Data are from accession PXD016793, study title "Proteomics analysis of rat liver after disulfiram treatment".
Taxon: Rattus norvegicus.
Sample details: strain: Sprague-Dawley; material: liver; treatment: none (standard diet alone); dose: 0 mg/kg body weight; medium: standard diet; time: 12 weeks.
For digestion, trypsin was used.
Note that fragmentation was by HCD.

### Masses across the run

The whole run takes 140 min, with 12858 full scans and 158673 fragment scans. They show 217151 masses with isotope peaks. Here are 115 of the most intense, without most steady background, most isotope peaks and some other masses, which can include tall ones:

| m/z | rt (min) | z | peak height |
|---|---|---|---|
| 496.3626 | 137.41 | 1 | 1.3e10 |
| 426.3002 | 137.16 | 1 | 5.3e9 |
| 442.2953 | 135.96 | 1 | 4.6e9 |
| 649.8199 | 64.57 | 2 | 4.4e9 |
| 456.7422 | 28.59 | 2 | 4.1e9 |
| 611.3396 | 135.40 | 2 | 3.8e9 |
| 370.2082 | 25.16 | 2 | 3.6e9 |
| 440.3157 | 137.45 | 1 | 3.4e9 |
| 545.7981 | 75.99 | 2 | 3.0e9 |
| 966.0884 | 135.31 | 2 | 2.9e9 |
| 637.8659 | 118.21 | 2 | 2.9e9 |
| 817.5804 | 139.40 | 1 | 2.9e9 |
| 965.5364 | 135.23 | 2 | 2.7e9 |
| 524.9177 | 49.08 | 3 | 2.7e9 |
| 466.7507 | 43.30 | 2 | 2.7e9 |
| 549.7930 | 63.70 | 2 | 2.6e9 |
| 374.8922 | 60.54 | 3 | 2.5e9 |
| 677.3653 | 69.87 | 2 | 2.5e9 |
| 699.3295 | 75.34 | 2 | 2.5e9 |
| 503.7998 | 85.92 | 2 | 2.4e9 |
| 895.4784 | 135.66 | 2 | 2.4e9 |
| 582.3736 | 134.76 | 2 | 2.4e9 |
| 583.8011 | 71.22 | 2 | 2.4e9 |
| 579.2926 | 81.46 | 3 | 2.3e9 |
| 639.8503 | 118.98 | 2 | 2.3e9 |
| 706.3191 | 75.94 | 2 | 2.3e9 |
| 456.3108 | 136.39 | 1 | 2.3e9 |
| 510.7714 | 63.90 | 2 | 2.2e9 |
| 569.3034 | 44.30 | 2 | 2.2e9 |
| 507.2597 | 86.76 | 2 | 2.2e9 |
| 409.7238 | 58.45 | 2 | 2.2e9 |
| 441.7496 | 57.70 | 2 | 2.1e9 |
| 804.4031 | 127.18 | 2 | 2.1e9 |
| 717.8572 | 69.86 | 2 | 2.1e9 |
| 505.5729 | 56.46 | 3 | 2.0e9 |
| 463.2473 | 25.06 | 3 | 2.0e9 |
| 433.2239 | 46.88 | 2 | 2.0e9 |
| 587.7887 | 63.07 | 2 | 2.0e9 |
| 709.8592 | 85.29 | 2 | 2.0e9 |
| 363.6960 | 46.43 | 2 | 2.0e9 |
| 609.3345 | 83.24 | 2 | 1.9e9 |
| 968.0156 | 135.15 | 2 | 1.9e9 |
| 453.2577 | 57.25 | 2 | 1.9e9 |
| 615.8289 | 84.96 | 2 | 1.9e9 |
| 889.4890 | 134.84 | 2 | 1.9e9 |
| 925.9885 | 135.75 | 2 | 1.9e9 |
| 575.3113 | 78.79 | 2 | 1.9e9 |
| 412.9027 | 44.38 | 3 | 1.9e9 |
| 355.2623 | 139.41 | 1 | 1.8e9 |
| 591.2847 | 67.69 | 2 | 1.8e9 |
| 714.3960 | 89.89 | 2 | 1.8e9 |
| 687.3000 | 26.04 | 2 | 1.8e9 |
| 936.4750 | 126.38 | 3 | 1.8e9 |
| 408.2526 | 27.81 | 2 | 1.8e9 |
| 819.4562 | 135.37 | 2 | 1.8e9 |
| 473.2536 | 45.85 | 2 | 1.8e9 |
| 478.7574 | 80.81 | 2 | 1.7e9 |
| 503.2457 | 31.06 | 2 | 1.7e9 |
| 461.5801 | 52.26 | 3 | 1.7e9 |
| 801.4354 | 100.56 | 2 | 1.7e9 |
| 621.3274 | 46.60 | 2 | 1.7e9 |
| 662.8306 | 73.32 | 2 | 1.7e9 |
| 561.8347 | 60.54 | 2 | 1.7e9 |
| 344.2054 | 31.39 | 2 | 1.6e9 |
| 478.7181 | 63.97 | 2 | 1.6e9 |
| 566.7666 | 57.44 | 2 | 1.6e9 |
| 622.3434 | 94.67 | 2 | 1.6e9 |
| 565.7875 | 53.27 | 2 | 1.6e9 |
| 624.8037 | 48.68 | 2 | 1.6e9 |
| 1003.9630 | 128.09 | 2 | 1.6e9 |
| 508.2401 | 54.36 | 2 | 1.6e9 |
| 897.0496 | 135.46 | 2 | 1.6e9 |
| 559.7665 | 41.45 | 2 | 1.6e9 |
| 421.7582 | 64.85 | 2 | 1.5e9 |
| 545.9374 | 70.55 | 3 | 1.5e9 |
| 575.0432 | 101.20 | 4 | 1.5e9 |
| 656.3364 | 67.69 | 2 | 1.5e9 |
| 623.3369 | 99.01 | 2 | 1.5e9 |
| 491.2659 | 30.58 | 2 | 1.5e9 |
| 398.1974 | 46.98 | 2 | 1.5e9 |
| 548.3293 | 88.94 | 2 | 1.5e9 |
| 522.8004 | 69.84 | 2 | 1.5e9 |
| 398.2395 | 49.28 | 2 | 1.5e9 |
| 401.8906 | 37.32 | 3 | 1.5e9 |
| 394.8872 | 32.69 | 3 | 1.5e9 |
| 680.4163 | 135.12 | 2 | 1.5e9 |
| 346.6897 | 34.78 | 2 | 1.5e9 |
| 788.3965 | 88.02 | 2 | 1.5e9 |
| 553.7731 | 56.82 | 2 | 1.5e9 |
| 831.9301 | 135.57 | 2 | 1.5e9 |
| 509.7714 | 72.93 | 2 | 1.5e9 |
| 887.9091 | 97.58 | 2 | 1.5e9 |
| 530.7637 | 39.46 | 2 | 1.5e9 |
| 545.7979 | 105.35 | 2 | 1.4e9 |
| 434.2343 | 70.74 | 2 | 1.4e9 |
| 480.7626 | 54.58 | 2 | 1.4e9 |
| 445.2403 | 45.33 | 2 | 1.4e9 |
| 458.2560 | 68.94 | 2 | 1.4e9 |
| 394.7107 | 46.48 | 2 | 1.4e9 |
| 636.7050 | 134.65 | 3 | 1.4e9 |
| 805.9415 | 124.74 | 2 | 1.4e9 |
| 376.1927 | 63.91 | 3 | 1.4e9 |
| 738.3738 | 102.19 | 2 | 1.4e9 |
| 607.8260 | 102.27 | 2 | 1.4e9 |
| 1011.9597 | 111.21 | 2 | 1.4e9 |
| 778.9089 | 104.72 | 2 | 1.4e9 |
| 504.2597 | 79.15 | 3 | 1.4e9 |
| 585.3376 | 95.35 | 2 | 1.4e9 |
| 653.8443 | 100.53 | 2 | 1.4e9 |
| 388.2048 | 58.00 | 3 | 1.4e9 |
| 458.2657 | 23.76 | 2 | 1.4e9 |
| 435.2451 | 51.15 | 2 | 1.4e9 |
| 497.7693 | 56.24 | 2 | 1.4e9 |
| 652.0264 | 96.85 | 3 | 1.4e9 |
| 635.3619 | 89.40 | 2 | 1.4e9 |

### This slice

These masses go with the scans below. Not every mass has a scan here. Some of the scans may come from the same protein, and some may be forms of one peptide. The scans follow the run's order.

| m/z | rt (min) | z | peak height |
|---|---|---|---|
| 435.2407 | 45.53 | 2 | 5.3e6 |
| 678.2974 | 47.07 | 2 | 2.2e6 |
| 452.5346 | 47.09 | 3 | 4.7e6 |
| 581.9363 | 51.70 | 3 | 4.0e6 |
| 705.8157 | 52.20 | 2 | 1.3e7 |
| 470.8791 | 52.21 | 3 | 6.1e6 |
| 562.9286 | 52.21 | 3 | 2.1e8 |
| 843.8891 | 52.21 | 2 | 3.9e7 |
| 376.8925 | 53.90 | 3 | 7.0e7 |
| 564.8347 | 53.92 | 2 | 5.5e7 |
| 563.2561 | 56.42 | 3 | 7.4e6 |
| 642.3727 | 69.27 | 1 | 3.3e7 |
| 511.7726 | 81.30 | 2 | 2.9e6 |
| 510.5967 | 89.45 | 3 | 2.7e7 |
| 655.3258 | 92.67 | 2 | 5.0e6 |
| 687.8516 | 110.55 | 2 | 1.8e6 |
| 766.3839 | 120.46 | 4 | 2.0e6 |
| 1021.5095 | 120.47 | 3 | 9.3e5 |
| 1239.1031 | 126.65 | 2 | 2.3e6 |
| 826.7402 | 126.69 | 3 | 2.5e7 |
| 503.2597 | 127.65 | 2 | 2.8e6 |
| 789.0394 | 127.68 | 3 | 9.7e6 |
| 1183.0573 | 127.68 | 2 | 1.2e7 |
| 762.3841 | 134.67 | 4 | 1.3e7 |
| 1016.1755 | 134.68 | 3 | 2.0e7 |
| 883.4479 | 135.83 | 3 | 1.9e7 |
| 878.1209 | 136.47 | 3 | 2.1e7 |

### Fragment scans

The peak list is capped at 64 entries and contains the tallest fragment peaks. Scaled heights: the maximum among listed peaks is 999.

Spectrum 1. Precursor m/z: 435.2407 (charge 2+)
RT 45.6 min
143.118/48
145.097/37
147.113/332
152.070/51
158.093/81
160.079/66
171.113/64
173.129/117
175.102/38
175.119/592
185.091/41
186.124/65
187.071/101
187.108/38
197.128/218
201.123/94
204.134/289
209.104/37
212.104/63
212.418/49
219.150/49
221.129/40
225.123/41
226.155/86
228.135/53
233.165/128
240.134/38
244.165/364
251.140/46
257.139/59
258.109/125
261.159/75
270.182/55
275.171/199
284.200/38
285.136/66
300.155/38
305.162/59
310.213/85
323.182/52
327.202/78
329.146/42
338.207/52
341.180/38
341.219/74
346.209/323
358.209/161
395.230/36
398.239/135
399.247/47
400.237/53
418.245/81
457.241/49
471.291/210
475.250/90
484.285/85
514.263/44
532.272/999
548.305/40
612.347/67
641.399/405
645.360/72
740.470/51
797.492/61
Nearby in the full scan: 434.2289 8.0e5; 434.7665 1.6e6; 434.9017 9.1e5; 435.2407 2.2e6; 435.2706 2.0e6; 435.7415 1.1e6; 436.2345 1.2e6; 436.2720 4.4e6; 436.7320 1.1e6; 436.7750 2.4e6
Candidate peptides:
1. [-18.0106]-ELIGEAAGK	75%
2. something else	25%
Marked peaks:
y6: 532.272
y1: 147.113
y4: 346.209
y2: 204.134
a2: 197.128
y3: 275.171
internal GEA: 258.109
y5: 475.250
a3: 310.213
y7: 645.360
y2-H2O: 186.124
y7++: 323.182
b3: 338.207
y5-H2O: 457.241
y6-H2O: 514.263
internal GEAA: 329.146
b2: 225.123
y2-NH3: 187.108
internal IGE: 300.155
b4: 395.230

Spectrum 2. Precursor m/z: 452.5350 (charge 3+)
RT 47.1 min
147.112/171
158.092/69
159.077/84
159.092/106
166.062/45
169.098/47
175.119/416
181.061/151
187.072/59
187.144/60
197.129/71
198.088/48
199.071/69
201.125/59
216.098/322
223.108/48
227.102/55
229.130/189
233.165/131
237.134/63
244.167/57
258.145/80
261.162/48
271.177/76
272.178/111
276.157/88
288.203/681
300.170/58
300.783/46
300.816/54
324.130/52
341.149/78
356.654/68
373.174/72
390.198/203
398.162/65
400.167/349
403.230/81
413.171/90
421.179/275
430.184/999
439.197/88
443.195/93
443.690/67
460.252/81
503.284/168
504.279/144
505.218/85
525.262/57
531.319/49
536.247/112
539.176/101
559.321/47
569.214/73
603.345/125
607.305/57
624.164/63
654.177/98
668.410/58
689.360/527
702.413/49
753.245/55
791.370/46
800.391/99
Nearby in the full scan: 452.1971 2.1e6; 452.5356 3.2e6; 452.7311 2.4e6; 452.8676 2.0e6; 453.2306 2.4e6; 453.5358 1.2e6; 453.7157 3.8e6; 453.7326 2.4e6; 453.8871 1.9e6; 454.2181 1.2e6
Candidate peptides:
1. SRNDQVVTDLR and an iron(III) ion in place of three protons (+52.911 Da), position not fixed by the fragments	90%
Marked peaks:
y2: 288.203
y1: 175.119
y4: 504.279
y5: 603.345
b5: 654.177
y3: 403.230
y2-NH3: 271.177
y1-NH3: 158.092
b6: 753.245
y6: 702.413

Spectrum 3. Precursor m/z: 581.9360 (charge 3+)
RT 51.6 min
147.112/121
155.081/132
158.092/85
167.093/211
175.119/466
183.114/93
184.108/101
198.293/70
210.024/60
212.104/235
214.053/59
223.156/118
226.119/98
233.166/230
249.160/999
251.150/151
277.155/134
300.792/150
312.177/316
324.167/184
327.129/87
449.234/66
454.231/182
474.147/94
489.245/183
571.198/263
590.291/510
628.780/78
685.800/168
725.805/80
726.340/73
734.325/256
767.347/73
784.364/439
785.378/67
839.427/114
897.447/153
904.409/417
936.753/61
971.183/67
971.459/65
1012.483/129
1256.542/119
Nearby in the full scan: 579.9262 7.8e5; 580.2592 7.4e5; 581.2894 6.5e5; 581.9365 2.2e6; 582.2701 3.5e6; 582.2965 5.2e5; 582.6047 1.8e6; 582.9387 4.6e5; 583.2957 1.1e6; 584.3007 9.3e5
Candidate peptides:
1. LYPNDEDIH[+57.0215]TANER	90%
Marked peaks:
a2: 249.160
y5: 590.291
y1: 175.119
y6: 784.364
internal PNDED: 571.198
y12++: 734.325
internal PN: 212.104
y4: 489.245
y11++: 685.800
y7: 897.447
b2: 277.155
y8: 1012.483
y10: 1256.542
internal PN-CO: 184.108
internal NDED: 474.147
internal PND: 327.129
y1-NH3: 158.092
y12-NH3++: 725.805
y10++: 628.780
y6-NH3: 767.347
y7++: 449.234

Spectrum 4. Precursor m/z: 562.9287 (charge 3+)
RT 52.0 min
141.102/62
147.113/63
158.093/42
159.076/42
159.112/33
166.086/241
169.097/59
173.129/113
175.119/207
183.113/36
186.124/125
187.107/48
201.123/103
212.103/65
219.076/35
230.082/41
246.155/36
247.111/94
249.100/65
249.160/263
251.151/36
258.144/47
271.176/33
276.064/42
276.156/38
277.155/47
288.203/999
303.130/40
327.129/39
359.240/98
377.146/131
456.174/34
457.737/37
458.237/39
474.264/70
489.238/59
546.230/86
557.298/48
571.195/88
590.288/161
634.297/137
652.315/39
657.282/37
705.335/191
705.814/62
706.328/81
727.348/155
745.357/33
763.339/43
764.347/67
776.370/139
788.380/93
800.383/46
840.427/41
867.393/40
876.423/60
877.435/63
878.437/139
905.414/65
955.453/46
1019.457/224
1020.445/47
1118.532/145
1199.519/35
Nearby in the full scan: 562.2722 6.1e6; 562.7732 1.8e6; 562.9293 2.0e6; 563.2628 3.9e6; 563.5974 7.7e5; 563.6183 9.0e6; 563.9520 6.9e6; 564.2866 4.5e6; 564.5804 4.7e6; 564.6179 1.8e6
Compared with scan 3, this peptide measures about 57.02 Da lighter. Shared peaks include that scan's b2, y1, y4 and y5. Moved by the same mass, divided by the ion's charge: that scan's y6 to 727.348, y7 to 840.427, y8 to 955.453, y10 to 1199.519, y11++ to 657.282.
Candidate peptides:
1. LYPNDEDIHTANER	99%
Marked peaks:
a2: 249.160
y1: 175.119
y5: 590.288
y6: 727.348
y12++: 705.814
y4: 489.238
b2: 277.155
y8: 955.453
y1-NH3: 158.093
y7: 840.427
y11++: 657.282
y10: 1199.519

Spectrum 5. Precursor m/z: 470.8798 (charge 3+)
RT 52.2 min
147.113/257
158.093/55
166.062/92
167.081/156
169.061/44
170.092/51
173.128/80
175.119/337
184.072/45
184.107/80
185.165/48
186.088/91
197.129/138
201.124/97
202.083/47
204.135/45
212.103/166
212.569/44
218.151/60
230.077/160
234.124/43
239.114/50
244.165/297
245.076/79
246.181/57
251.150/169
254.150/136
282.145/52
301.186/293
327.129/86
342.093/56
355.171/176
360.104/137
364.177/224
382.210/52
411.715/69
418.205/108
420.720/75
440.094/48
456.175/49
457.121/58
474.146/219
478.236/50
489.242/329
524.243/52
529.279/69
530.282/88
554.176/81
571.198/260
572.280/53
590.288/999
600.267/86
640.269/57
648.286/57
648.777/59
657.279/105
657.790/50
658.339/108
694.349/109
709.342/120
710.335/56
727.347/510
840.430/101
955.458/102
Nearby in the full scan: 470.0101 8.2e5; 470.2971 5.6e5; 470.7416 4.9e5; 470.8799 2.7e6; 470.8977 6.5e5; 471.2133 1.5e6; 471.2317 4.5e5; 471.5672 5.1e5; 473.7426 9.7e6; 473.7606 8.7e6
Compared with scan 4, this peptide measures about 276.15 Da lighter. The two peak together, so the shorter may have broken off the longer in the ion source. Shared peaks include that scan's y1, y4, y5, y6, y7 and y8.
Candidate peptides:
1. PNDEDIHTANER	99%
Marked peaks:
y5: 590.288
y6: 727.347
y1: 175.119
y4: 489.242
b5: 571.198
y6++: 364.177
internal NDED: 474.146
y6-H2O++: 355.171
internal IH: 251.150
b2: 212.103
internal ND: 230.077
internal DED: 360.104
y6-H2O: 709.342
y3: 418.205
y8: 955.458
y7: 840.430
internal AN: 186.088
b3: 327.129
y10++: 600.267
b5-NH3: 554.176
a2: 184.107
internal DE: 245.076
y7++: 420.720
y7-H2O++: 411.715
y11-NH3++: 648.777
y11-H2O++: 648.286
internal DED-H2O: 342.093
y1-NH3: 158.093
y5-H2O: 572.280
internal HT: 239.114
y8++: 478.236
b4: 456.175
internal ND-CO: 202.083

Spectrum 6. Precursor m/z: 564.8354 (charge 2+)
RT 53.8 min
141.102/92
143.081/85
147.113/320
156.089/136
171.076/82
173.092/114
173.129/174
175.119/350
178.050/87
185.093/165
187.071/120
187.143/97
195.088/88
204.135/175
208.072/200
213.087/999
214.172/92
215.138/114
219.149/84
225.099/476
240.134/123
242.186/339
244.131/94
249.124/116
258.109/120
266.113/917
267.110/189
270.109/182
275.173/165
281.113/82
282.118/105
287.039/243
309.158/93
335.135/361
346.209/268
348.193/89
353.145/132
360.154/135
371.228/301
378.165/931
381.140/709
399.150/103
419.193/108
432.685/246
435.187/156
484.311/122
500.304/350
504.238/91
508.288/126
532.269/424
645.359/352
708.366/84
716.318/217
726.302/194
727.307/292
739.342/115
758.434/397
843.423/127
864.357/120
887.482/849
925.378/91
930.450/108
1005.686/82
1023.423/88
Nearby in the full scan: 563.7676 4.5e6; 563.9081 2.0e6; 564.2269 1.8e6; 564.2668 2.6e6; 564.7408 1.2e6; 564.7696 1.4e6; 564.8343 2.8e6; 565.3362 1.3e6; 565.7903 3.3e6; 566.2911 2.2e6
Candidate peptides:
1. LKELIGEAAGK	99%
Marked peaks:
y9: 887.482
y6: 532.269
y8: 758.434
y7: 645.359
b2: 242.186
y1: 147.113
b3: 371.228
y4: 346.209
y2: 204.135
y3: 275.173
y10++: 508.288
b4: 484.311
internal GEA: 258.109

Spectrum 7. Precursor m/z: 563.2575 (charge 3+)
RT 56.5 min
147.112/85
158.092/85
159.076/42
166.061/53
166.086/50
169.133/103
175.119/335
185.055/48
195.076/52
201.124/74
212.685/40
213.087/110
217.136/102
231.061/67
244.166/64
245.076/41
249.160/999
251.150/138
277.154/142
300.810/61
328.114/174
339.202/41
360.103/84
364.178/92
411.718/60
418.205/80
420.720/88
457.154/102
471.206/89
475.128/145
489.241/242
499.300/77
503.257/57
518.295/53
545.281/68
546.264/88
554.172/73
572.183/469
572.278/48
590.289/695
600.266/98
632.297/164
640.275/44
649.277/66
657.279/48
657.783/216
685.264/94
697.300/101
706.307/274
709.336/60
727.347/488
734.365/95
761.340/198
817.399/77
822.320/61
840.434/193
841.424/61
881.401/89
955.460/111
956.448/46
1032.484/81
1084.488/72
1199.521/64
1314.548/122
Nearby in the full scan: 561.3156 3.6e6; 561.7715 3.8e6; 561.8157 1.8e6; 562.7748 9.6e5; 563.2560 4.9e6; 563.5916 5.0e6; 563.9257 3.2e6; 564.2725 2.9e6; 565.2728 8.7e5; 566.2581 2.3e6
Relative to scan 4, this peptide measures about 0.99 Da heavier. Recurring here: scan 4's b2, y1, y5, y6, y7 and y8. Shifted by that mass, divided by the ion's charge: that scan's y11++ to 657.783, y12++ to 706.307.
Candidate peptides:
1. LYPN[+0.9840]DEDIHTANER	99%
Marked peaks:
a2: 249.160
y5: 590.289
y6: 727.347
internal PN[+0.9840]DED: 572.183
y1: 175.119
y12++: 706.307
y11++: 657.783
y7: 840.434
internal PN[+0.9840]D: 328.114
internal N[+0.9840]DED: 475.128
b2: 277.154
internal IH: 251.150
y11: 1314.548
y8: 955.460
internal PN[+0.9840]: 213.087
internal PN[+0.9840]DE: 457.154
y12-H2O++: 697.300
b10++: 600.266
internal PN[+0.9840]DEDI: 685.264
y6++: 364.178
y12+++: 471.206
y7++: 420.720
y1-NH3: 158.092
internal N[+0.9840]DE: 360.103
y3: 418.205
internal N[+0.9840]D: 231.061
b10: 1199.521
y7-H2O++: 411.718
y6-H2O: 709.336
y5-H2O: 572.278
internal DE: 245.076

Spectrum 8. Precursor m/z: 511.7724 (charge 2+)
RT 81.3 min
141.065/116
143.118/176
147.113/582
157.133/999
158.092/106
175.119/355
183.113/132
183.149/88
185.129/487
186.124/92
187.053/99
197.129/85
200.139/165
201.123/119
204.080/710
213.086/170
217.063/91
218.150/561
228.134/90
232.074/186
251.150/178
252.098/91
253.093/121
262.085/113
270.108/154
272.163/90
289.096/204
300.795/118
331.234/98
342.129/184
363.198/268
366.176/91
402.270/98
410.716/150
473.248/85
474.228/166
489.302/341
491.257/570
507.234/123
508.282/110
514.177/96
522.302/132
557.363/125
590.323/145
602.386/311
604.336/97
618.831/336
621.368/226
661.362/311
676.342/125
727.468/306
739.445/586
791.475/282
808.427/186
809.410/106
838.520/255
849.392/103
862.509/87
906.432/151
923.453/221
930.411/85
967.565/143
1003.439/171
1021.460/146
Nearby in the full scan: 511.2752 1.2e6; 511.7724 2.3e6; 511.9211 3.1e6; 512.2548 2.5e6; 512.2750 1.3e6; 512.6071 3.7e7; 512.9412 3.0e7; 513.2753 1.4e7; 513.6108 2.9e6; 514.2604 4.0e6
Candidate peptides:
1. C[+57.0215]AGLLM[+15.9949]TLK	99%
Marked peaks:
a2: 204.080
y1: 147.113
y4-NH3: 491.257
y7-CH4SO: 727.468
y7: 791.475
y5: 621.368
b3: 289.096
b2: 232.074
y4: 508.282
y5-NH3: 604.336
y8: 862.509
Likely interfering peptide: LADGPDEVHLSAIAK/3 at m/z 512.61, with b2 185.129, y2 218.150, y3 331.234, y4 402.270, y5 489.302, y6 602.386, y7 739.445, y8 838.520, y9 967.565

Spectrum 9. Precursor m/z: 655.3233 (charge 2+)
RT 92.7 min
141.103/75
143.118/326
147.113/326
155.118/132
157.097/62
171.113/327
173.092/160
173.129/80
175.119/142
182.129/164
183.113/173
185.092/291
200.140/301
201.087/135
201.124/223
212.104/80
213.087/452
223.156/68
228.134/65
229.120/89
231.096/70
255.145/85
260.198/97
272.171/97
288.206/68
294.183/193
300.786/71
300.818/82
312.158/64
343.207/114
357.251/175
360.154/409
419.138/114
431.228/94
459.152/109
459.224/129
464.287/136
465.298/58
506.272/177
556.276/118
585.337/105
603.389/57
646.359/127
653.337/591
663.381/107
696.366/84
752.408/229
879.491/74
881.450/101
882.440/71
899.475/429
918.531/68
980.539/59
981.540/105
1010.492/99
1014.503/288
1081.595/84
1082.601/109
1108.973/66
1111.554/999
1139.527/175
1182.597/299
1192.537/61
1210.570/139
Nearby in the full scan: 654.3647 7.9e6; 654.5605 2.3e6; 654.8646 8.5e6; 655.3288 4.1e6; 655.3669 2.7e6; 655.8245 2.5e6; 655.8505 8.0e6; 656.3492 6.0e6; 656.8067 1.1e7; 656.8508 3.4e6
Candidate peptides:
1. VAEEW[+31.9898]AQGIFK	90%
Marked peaks:
b2: 171.113
a2: 143.118
y1: 147.113
y2: 294.183
y9: 1139.527
y10: 1210.570
y4: 464.287
y6-NH3: 646.359
y6: 663.381
y7: 881.450
y8: 1010.492

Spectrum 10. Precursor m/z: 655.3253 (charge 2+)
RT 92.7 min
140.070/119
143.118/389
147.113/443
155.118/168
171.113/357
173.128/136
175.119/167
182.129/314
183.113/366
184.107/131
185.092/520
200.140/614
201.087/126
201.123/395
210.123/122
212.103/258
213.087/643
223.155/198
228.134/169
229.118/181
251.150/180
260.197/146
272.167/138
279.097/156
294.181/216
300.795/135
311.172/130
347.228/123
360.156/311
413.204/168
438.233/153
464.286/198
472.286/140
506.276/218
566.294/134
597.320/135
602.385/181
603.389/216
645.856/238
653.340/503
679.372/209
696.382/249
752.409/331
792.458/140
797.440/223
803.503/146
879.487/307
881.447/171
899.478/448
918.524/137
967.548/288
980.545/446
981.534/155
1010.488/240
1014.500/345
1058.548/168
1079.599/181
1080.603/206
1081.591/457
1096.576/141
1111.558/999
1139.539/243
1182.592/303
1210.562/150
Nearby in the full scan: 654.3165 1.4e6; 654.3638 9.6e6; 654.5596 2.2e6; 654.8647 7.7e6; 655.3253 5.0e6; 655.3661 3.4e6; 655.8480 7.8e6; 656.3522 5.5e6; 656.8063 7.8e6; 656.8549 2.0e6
Candidate peptides:
1. VAEEW[+31.9898]AQGIFK	40%
2. something else	60%
Marked peaks:
y1: 147.113
a2: 143.118
b2: 171.113
y9: 1139.539
y8: 1010.488
y2: 294.181
y4: 464.286
y7: 881.447
y10: 1210.562

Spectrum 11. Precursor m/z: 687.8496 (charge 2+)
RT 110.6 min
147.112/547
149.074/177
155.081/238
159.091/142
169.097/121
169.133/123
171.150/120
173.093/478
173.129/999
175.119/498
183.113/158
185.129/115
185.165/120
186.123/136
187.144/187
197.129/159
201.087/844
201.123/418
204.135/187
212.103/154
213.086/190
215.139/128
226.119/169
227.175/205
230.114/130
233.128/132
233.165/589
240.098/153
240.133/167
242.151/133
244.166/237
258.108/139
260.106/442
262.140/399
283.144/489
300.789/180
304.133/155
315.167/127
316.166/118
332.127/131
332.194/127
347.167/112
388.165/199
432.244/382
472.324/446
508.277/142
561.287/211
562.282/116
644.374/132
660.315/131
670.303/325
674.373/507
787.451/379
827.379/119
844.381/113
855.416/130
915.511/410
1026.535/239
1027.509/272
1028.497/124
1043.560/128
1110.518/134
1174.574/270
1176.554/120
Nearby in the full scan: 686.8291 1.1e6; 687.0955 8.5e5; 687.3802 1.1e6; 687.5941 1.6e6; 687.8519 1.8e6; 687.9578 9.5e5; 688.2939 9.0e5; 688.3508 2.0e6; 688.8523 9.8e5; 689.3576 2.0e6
Candidate peptides:
1. AEMQQILQ[+0.9840]GLDK	99%
Marked peaks:
b2: 201.087
y1: 147.112
y6: 674.373
a2: 173.093
y8: 915.511
y2: 262.140
y4: 432.244
y7: 787.451
y9-NH3: 1026.535
y5: 561.287
internal MQQ: 388.165
a3: 304.133
b3: 332.127
y9: 1043.560

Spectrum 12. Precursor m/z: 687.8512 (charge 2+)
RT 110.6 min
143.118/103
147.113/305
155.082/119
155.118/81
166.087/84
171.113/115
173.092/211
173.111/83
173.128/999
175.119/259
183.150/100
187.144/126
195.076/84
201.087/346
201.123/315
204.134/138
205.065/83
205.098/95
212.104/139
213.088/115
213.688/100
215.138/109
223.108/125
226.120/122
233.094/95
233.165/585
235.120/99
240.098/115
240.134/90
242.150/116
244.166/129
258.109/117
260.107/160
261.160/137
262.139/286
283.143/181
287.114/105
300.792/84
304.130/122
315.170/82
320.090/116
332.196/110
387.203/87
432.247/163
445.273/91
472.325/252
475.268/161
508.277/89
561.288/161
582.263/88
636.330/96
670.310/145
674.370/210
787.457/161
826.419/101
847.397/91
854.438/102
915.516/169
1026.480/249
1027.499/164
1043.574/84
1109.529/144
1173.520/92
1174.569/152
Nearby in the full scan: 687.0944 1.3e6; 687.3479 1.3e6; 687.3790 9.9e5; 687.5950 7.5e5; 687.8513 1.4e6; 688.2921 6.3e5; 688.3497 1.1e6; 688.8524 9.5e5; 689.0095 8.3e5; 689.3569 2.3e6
The same precursor as scan 11 and at about the same time. The peaks in common include scan 11's y1, y2, y4, y5, y6, y7, y8 and y9.
Candidate peptides:
1. AEMQQILQ[+0.9840]GLDK	99%
Marked peaks:
b2: 201.087
y1: 147.113
y2: 262.139
a2: 173.092
y6: 674.370
y8: 915.516
y4: 432.247
y7: 787.457
y5: 561.288
a3: 304.130
y9: 1043.574

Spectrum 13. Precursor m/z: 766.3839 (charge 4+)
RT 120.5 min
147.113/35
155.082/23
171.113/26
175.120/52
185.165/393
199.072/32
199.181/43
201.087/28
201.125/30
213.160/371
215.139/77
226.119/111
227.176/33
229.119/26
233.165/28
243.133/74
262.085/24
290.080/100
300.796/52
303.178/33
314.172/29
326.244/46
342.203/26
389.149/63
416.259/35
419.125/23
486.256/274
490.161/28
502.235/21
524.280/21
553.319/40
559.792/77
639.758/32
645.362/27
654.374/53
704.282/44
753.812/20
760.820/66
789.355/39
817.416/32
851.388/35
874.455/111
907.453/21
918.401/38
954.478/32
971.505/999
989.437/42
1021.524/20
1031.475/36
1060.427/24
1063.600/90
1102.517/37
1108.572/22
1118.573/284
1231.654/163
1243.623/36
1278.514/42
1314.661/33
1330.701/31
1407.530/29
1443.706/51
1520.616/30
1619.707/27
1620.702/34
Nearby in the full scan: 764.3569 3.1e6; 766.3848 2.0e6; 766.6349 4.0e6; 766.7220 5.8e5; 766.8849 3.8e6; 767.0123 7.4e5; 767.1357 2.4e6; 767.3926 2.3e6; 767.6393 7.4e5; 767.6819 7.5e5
Candidate peptides:
1. VLIEAM[+15.9949]VDRAEAEC[+57.0215]EVLFPGYTHLQR	99%
Marked peaks:
y8: 971.505
a2: 185.165
b2: 213.160
y9: 1118.573
y8++: 486.256
y10: 1231.654
y7: 874.455
internal EC[+57.0215]: 290.080
internal IE-CO: 215.139
y9++: 559.792
internal IE: 243.133
internal C[+57.0215]EV: 389.149
y5: 654.374
y1: 175.120
b13: 1443.706
b3: 326.244
internal LI-CO: 199.181
y4: 553.319
b11: 1243.623
y3: 416.259
internal LI: 227.176
y2: 303.178
b12: 1314.661
y8-NH3: 954.478
y6: 817.416
internal EV-CO: 201.125
internal IEA: 314.172
internal EAEC[+57.0215]: 490.161
internal EA: 201.087
internal EV: 229.119
internal EVL: 342.203
internal EC[+57.0215]-CO: 262.085
internal EC[+57.0215]E: 419.125
internal PG: 155.082
internal C[+57.0215]EVL: 502.235

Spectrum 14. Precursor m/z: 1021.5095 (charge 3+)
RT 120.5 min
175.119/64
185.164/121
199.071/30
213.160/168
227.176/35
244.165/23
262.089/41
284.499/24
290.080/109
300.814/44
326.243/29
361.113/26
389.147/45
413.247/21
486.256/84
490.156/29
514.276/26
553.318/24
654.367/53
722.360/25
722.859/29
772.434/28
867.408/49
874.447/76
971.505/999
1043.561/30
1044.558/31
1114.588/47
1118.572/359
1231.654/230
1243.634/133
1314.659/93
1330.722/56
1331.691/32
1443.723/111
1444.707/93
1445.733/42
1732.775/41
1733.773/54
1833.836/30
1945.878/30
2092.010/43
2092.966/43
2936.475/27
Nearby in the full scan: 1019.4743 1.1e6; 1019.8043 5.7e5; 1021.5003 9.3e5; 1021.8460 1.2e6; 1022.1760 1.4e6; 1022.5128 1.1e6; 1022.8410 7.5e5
The same neutral mass as scan 13, at another charge and at about the same time. The peaks in common include scan 13's y1, y4, y5, y7, y8, y8++, y9 and y10.
Candidate peptides:
1. VLIEAM[+15.9949]VDRAEAEC[+57.0215]EVLFPGYTHLQR	99%
Marked peaks:
y8: 971.505
y9: 1118.572
y10: 1231.654
b2: 213.160
b11: 1243.634
a2: 185.164
b13: 1443.723
internal EC[+57.0215]: 290.080
b12: 1314.659
b25++: 1444.707
y8++: 486.256
y7: 874.447
y1: 175.119
y11: 1330.722
b15 isotope: 1733.773
y5: 654.367
b10: 1114.588
internal C[+57.0215]EV: 389.147
b18: 2092.010
b15: 1732.775
internal LI: 227.176
b9 isotope: 1044.558
b9: 1043.561
b3: 326.243
internal EAEC[+57.0215]: 490.156
b13++ isotope: 722.859
b7: 772.434
b13++: 722.360
y4: 553.318

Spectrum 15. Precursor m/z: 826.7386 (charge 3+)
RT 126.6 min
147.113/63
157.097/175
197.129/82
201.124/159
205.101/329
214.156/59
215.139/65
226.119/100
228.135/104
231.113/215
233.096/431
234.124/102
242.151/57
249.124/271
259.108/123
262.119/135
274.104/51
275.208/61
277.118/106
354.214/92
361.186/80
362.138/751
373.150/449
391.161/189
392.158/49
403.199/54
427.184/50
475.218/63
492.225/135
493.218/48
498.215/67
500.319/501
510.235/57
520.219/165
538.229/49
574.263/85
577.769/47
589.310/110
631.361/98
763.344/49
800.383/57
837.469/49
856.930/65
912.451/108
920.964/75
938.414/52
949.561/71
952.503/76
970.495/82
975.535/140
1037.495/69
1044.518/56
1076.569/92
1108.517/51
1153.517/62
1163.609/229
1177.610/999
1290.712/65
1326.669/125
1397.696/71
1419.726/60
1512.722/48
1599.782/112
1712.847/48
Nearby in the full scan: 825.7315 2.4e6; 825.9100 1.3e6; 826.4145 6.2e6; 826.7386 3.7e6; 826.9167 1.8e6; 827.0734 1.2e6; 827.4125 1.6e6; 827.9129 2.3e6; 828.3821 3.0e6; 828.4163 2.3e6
Candidate peptides:
1. EFNFVQLSDAYSTGSSLMPQKK at M+1	99%
Marked peaks:
y4: 500.319
b3-H2O: 373.150
a2: 249.124
y11: 1163.609
b3: 391.161
b4-H2O: 520.219
y9: 975.535
y12: 1326.669
b2-H2O: 259.108
y15: 1599.782
y17-NH3++: 912.451
b2: 277.118
y5: 631.361
internal PQK: 354.214
y10: 1076.569
y18++: 970.495
internal NFV: 361.186
y17++: 920.964
y13: 1397.696
y16++: 856.930
y1: 147.113
y2: 275.208
y15++: 800.383
y4-NH3++: 242.151
a4: 510.235
internal SDA: 274.104
b4: 538.229
y16: 1712.847
y14: 1512.722

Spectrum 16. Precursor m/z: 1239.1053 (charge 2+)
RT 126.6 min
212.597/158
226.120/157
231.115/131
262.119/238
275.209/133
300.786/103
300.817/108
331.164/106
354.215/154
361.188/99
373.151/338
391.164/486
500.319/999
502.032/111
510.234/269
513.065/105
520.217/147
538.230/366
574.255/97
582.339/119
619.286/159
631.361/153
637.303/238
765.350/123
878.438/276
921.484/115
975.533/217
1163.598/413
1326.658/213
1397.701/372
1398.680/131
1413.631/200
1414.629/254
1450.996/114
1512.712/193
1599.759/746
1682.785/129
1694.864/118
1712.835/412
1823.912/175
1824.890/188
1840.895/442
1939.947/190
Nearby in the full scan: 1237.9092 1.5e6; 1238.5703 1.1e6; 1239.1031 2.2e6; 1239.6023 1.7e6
Candidate peptides:
1. EFNFVQLSDAYSTGSSLMPQKK	99%
Marked peaks:
y4: 500.319
y15: 1599.759
b3: 391.164
y17: 1840.895
y11: 1163.598
y16: 1712.835
y13: 1397.701
b4: 538.230
b3-H2O: 373.151
b7: 878.438
a4: 510.234
internal FN: 262.119
b5: 637.303
y9: 975.533
y12: 1326.658
y14: 1512.712
y18: 1939.947
y17-NH3: 1823.912
b5-H2O: 619.286
y5: 631.361
b4-H2O: 520.217
y2: 275.209
b6: 765.350
y16-H2O: 1694.864
internal NFV: 361.188

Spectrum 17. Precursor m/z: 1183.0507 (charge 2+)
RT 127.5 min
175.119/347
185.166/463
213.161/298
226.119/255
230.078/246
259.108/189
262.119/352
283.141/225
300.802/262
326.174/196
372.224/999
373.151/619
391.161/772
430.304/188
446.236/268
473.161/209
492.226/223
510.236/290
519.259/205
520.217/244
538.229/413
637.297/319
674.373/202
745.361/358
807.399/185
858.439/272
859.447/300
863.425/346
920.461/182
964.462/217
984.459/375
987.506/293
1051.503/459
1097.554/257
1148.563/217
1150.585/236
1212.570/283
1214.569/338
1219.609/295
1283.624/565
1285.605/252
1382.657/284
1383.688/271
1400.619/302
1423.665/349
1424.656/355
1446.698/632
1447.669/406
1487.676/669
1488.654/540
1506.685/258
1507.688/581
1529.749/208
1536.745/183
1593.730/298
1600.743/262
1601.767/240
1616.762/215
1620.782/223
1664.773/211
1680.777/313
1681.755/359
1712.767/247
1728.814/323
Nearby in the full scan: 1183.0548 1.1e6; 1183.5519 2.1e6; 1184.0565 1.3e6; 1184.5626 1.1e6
Relative to scan 16, this peptide measures about 112.11 Da lighter. Recurring here: that scan's b3, b4 and b5. Moved by the same mass: scan 16's y5 to 519.259 (y4 here), y9 to 863.425 (y8 here), y11 to 1051.503 (y10 here), y12 to 1214.569 (y11 here), y13 to 1285.605 (y12 here).
Candidate peptides:
1. EFNFVQLSDAYSTGSSLM[+15.9949]PQK	99%
Marked peaks:
y3: 372.224
b3: 391.161
y14: 1487.676
b3-H2O: 373.151
y10: 1051.503
b4: 538.229
y14-CH4SO: 1423.665
y8: 863.425
y11: 1214.569
y16: 1728.814
b5: 637.297
y13: 1400.619
y10-CH4SO: 987.506
a4: 510.236
y15: 1600.743
y12: 1285.605
b4-H2O: 520.217
y9: 964.462
y4: 519.259
b2-H2O: 259.108
y15-CH4SO: 1536.745

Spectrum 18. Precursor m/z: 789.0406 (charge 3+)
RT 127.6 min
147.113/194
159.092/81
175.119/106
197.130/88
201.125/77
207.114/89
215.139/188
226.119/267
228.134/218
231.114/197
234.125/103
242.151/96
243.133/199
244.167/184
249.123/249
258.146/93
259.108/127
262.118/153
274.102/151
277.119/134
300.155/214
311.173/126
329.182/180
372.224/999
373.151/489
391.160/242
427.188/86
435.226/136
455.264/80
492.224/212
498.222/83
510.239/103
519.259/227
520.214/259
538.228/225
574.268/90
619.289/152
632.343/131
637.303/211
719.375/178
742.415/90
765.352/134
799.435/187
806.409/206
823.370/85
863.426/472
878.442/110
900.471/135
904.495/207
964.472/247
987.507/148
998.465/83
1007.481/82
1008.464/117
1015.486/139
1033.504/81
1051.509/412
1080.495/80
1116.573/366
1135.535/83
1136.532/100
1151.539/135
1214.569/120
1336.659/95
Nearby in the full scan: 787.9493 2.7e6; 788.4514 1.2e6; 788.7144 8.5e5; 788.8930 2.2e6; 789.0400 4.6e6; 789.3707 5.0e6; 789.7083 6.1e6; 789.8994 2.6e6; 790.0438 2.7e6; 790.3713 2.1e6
The same neutral mass as scan 17, at another charge and at about the same time. Shared peaks include scan 17's b4, b5, y3, y4, y8, y9, y10 and y11.
Candidate peptides:
1. EFNFVQLSDAYSTGSSLM[+15.9949]PQK	99%
Marked peaks:
y3: 372.224
b3-H2O: 373.151
y8: 863.426
y10: 1051.509
internal PQ: 226.119
b4-H2O: 520.214
a2: 249.123
y9: 964.472
b3: 391.160
y4: 519.259
b4: 538.228
internal VQ: 228.134
b5: 637.303
y7: 806.409
y1: 147.113
y8-CH4SO: 799.435
internal QLS: 329.182
y6: 719.375
internal FN: 262.118
b5-H2O: 619.289
internal SDA: 274.102
y10-CH4SO: 987.507
b10: 1151.539
y9-CH4SO: 900.471
b2: 277.119
b6: 765.352
y5: 632.343
b2-H2O: 259.108
internal QLS-H2O: 311.173
y11: 1214.569
b7: 878.442
internal FN-CO: 234.125
internal QL: 242.151
y2-NH3: 258.146
y10-H2O: 1033.504
y4-CH4SO: 455.264
b9: 1080.495
internal LS: 201.125

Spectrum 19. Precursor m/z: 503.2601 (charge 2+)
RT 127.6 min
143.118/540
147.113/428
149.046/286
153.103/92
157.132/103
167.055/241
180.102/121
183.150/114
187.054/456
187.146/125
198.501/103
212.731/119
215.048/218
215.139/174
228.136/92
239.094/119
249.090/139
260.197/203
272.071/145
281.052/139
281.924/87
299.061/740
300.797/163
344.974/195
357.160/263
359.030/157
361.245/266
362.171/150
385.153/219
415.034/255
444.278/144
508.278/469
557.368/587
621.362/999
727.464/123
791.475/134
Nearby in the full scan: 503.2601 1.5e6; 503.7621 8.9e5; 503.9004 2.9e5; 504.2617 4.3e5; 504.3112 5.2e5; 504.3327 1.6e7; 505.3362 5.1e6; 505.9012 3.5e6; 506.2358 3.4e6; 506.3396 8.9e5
Compared with scan 8, the neutral mass is about 17.02 Da lighter. Shared peaks include that scan's y1, y4, y5 and y7. Shifted by that mass: that scan's b2 to 215.048, b3 to 272.071.
Candidate peptides:
1. C[+39.9949]AGLLM[+15.9949]TLK	75%
2. something else	25%
Marked peaks:
y5: 621.362
y5-CH4SO: 557.368
y4: 508.278
a2: 187.054
y1: 147.113
y3: 361.245
a4: 357.160
b4: 385.153
b2: 215.048
y2: 260.197
internal LM[+15.9949]T: 362.171
b3: 272.071
y4-CH4SO: 444.278
y7: 791.475

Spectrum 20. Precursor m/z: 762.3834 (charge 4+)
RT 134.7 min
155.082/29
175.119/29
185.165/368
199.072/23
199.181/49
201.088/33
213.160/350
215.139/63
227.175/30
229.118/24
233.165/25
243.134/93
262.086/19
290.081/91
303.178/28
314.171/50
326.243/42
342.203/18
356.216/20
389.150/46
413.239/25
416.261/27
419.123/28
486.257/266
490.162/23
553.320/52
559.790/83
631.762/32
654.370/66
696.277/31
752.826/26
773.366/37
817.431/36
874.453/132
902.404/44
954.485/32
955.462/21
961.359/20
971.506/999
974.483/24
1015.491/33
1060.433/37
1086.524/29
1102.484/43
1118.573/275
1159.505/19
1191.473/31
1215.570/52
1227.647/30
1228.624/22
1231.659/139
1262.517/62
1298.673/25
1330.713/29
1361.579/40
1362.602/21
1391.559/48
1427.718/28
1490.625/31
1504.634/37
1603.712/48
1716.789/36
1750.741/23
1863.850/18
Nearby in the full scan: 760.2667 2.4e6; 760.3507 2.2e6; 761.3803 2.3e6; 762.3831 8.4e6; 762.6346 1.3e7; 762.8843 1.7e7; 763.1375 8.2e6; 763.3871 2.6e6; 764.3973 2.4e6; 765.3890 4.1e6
Relative to scan 13, this peptide measures about 16.00 Da lighter. Shared peaks include scan 13's y5, y6, y7, y8, y8++, y9, y9++ and y10. Moved by the same mass: scan 13's b11 to 1227.647, b12 to 1298.673, b13 to 1427.718.
Candidate peptides:
1. VLIEAMVDRAEAEC[+57.0215]EVLFPGYTHLQR	99%
Marked peaks:
y8: 971.506
a2: 185.165
b2: 213.160
y9: 1118.573
y8++: 486.257
y10: 1231.659
y7: 874.453
internal IE: 243.134
internal EC[+57.0215]: 290.081
y9++: 559.790
y5: 654.370
internal IE-CO: 215.139
y4: 553.320
internal IEA: 314.171
internal LI-CO: 199.181
internal C[+57.0215]EV: 389.150
b3: 326.243
y6: 817.431
b15: 1716.789
internal EA: 201.088
y8-NH3: 954.485
internal LI: 227.175
b11: 1227.647
y1: 175.119
internal PG: 155.082
y2: 303.178
internal EC[+57.0215]E: 419.123
b13: 1427.718
y3: 416.261
b12: 1298.673
internal EV: 229.118
internal EAEC[+57.0215]: 490.162
internal LIE: 356.216
internal EC[+57.0215]-CO: 262.086
internal EVL: 342.203

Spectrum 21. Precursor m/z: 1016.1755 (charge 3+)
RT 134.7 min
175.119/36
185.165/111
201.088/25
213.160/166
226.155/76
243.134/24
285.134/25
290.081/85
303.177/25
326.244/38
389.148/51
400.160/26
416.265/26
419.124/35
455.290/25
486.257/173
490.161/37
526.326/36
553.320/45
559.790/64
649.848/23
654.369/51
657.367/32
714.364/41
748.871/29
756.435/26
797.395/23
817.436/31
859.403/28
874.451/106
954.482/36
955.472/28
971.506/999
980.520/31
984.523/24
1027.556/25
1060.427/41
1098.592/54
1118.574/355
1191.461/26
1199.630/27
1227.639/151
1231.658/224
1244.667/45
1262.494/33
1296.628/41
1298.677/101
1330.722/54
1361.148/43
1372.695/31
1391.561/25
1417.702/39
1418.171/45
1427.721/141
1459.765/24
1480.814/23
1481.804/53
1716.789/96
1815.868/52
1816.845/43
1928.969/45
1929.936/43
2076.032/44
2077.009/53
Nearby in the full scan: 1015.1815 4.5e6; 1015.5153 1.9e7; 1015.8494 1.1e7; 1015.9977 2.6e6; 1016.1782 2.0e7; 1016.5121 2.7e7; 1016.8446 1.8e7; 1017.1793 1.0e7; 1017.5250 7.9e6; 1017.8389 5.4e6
Same neutral mass as scan 20, in a different charge state and at about the same time. Shared peaks include that scan's y5, y6, y7, y8, y8++, y9, y9++ and y10.
Candidate peptides:
1. VLIEAMVDRAEAEC[+57.0215]EVLFPGYTHLQR	99%
Marked peaks:
y8: 971.506
y9: 1118.574
y10: 1231.658
y8++: 486.257
b2: 213.160
b11: 1227.639
b13: 1427.721
a2: 185.165
y7: 874.451
b12: 1298.677
b15: 1716.789
internal EC[+57.0215]: 290.081
y9++: 559.790
y11: 1330.722
b10: 1098.592
b16: 1815.868
y5: 654.369
internal C[+57.0215]EV: 389.148
y4: 553.320
b17: 1928.969
b18: 2076.032
y23++: 1361.148
b13++: 714.364
y22++: 1296.628
y24++: 1417.702
b3: 326.244
internal EAEC[+57.0215]: 490.161
y1: 175.119
b5: 526.326
y8-NH3: 954.482
internal EC[+57.0215]E: 419.124
b6: 657.367
b24++: 1372.695
y6: 817.436
y3: 416.265
b7: 756.435
b4: 455.290
y2: 303.177
internal EA: 201.088
b9: 1027.556
y12: 1459.765
internal IE: 243.134
b12++: 649.848

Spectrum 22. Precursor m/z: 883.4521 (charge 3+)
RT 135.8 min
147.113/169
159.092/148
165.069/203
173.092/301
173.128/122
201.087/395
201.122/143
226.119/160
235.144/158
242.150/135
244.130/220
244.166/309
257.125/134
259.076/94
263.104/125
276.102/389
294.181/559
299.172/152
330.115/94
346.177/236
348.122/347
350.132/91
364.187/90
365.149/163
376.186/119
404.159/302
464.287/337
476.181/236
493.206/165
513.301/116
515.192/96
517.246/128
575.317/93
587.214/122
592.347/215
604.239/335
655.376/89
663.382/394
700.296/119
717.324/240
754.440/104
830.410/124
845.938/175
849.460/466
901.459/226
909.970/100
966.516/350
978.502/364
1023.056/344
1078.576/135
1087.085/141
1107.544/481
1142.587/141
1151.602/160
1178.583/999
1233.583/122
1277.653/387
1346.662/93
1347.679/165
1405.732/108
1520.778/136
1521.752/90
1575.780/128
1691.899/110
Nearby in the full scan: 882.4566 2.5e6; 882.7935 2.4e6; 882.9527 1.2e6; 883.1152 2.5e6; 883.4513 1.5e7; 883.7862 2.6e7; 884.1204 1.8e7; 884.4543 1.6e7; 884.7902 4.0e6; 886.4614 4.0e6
Compared with scan 9, the neutral mass is about 1338.70 Da heavier. The peaks in common include scan 9's y1, y2, y4 and y6.
Candidate peptides:
1. AEM[+15.9949]QQILQGLDKVAEEWAQGIFK	99%
Marked peaks:
y10: 1178.583
y2: 294.181
y9: 1107.544
y7: 849.460
b2: 201.087
y6: 663.382
internal M[+15.9949]Q: 276.102
y11: 1277.653
y8: 978.502
y17++: 966.516
b3: 348.122
y18++: 1023.056
y4: 464.287
b5: 604.239
internal M[+15.9949]QQ: 404.159
a2: 173.092
b6: 717.324
b4: 476.181
y16-NH3++: 901.459
internal DK: 244.130
y5: 592.347
y15++: 845.938
y1: 147.113
internal LQG: 299.172
Imm-W: 159.092
y19++: 1087.085
y13: 1520.778
internal QI: 242.150
y19-NH3++: 1078.576
internal QQ: 257.125
internal M[+15.9949]QQI: 517.246
b7: 830.410
b5-NH3: 587.214
b6-NH3: 700.296
y16++: 909.970
b3-H2O: 330.115
y5-NH3: 575.317

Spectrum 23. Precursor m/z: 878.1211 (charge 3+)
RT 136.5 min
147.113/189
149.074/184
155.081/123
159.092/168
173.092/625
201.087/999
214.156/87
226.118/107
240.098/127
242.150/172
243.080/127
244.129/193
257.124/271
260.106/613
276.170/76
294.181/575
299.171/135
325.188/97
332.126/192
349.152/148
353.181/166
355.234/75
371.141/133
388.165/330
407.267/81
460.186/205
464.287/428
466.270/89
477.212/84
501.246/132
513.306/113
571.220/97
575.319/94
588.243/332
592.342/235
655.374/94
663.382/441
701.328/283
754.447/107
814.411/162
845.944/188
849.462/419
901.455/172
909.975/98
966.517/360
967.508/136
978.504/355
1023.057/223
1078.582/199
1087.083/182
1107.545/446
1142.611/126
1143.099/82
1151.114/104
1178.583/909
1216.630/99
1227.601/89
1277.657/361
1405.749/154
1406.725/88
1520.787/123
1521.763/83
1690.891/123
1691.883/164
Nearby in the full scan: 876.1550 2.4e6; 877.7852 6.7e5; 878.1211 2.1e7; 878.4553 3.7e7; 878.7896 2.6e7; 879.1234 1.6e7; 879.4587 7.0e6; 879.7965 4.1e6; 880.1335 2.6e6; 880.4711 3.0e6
Compared with scan 22, this peptide measures about 15.99 Da lighter. Recurring here: that scan's y10, y11, y13, y15++, y16++, y17++, y18++ and y19++. Shifted by that mass: that scan's b3 to 332.126, b4 to 460.186, b5 to 588.243, b6 to 701.328, b7 to 814.411.
Candidate peptides:
1. AEMQQILQGLDKVAEEWAQGIFK	99%
Marked peaks:
b2: 201.087
y10: 1178.583
a2: 173.092
internal MQ: 260.106
y2: 294.181
y9: 1107.545
y6: 663.382
y4: 464.287
y7: 849.462
y11: 1277.657
y17++: 966.517
y8: 978.504
b5: 588.243
internal MQQ: 388.165
b6: 701.328
internal QQ: 257.124
y5: 592.342
y18++: 1023.057
b4: 460.186
y19-NH3++: 1078.582
internal DK: 244.129
b3: 332.126
y1: 147.113
y15++: 845.944
y19++: 1087.083
y16-NH3++: 901.455
internal QI: 242.150
Imm-W: 159.092
y15 isotope: 1691.883
b7: 814.411
y12: 1405.749
internal LQG: 299.171
internal MQQI: 501.246
y20-NH3++: 1142.611
y15: 1690.891
y13: 1520.787
y20++: 1151.114
y21++: 1216.630
y16++: 909.975
b5-NH3: 571.220
y5-NH3: 575.319
b11: 1227.601
internal QI-CO: 214.156
y3: 407.267
y2-H2O: 276.170
internal QIL: 355.234

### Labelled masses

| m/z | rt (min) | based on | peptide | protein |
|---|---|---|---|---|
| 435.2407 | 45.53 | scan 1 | [-18.0106]-ELIGEAAGK (uncertain) | Asl, if the peptide is right |
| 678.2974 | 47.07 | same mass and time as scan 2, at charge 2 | SRNDQVVTDLR and an iron(III) ion in place of three protons (+52.911 Da), position not fixed by the fragments | Asl |
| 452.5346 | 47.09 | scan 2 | SRNDQVVTDLR plus an iron(III) ion in place of three protons (+52.911 Da), site not determined | Asl |
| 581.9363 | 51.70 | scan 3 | LYPNDEDIH[+57.0215]TANER | Asl |
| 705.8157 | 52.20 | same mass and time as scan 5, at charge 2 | PNDEDIHTANER | Asl |
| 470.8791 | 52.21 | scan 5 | PNDEDIHTANER | Asl |
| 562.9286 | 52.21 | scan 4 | LYPNDEDIHTANER | Asl |
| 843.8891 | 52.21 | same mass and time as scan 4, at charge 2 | LYPNDEDIHTANER | Asl |
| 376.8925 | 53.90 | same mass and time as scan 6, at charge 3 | LKELIGEAAGK | Asl |
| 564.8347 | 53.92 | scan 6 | LKELIGEAAGK | Asl |
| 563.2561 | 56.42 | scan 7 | LYPN[+0.9840]DEDIHTANER | Asl |
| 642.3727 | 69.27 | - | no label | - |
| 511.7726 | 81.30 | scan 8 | C[+57.0215]AGLLM[+15.9949]TLK | Asl |
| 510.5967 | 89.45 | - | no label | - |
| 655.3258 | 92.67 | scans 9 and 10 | VAEEW[+31.9898]AQGIFK | Asl |
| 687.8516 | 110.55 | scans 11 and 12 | AEMQQILQ[+0.9840]GLDK | Asl |
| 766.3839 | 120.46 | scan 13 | VLIEAM[+15.9949]VDRAEAEC[+57.0215]EVLFPGYTHLQR | Asl |
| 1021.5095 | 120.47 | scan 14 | VLIEAM[+15.9949]VDRAEAEC[+57.0215]EVLFPGYTHLQR | Asl |
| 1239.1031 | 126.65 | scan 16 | EFNFVQLSDAYSTGSSLMPQKK | Asl |
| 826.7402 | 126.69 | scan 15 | EFNFVQLSDAYSTGSSLMPQKK at M+1 | Asl |
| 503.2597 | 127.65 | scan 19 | C[+39.9949]AGLLM[+15.9949]TLK (uncertain) | Asl, if the peptide is right |
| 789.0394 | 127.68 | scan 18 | EFNFVQLSDAYSTGSSLM[+15.9949]PQK | Asl |
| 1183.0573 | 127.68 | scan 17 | EFNFVQLSDAYSTGSSLM[+15.9949]PQK | Asl |
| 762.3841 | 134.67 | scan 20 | VLIEAMVDRAEAEC[+57.0215]EVLFPGYTHLQR | Asl |
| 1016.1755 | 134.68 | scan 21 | VLIEAMVDRAEAEC[+57.0215]EVLFPGYTHLQR | Asl |
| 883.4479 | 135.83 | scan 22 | AEM[+15.9949]QQILQGLDKVAEEWAQGIFK | Asl |
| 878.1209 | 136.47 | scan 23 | AEMQQILQGLDKVAEEWAQGIFK | Asl |

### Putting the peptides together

- Scans 2, 3, 4, 5, 6, 7, 8, 9, 11, 12, 13, 14, 15, 16, 17, 18, 20, 21, 22 and 23: 11 peptides of Argininosuccinate lyase (Asl, P20673). These scans cover residues 58-94, 96-106, 112-122, 138-163, 267-288 and 307-315 of its 461 residues. Scans 1, 10 and 19 may belong here too.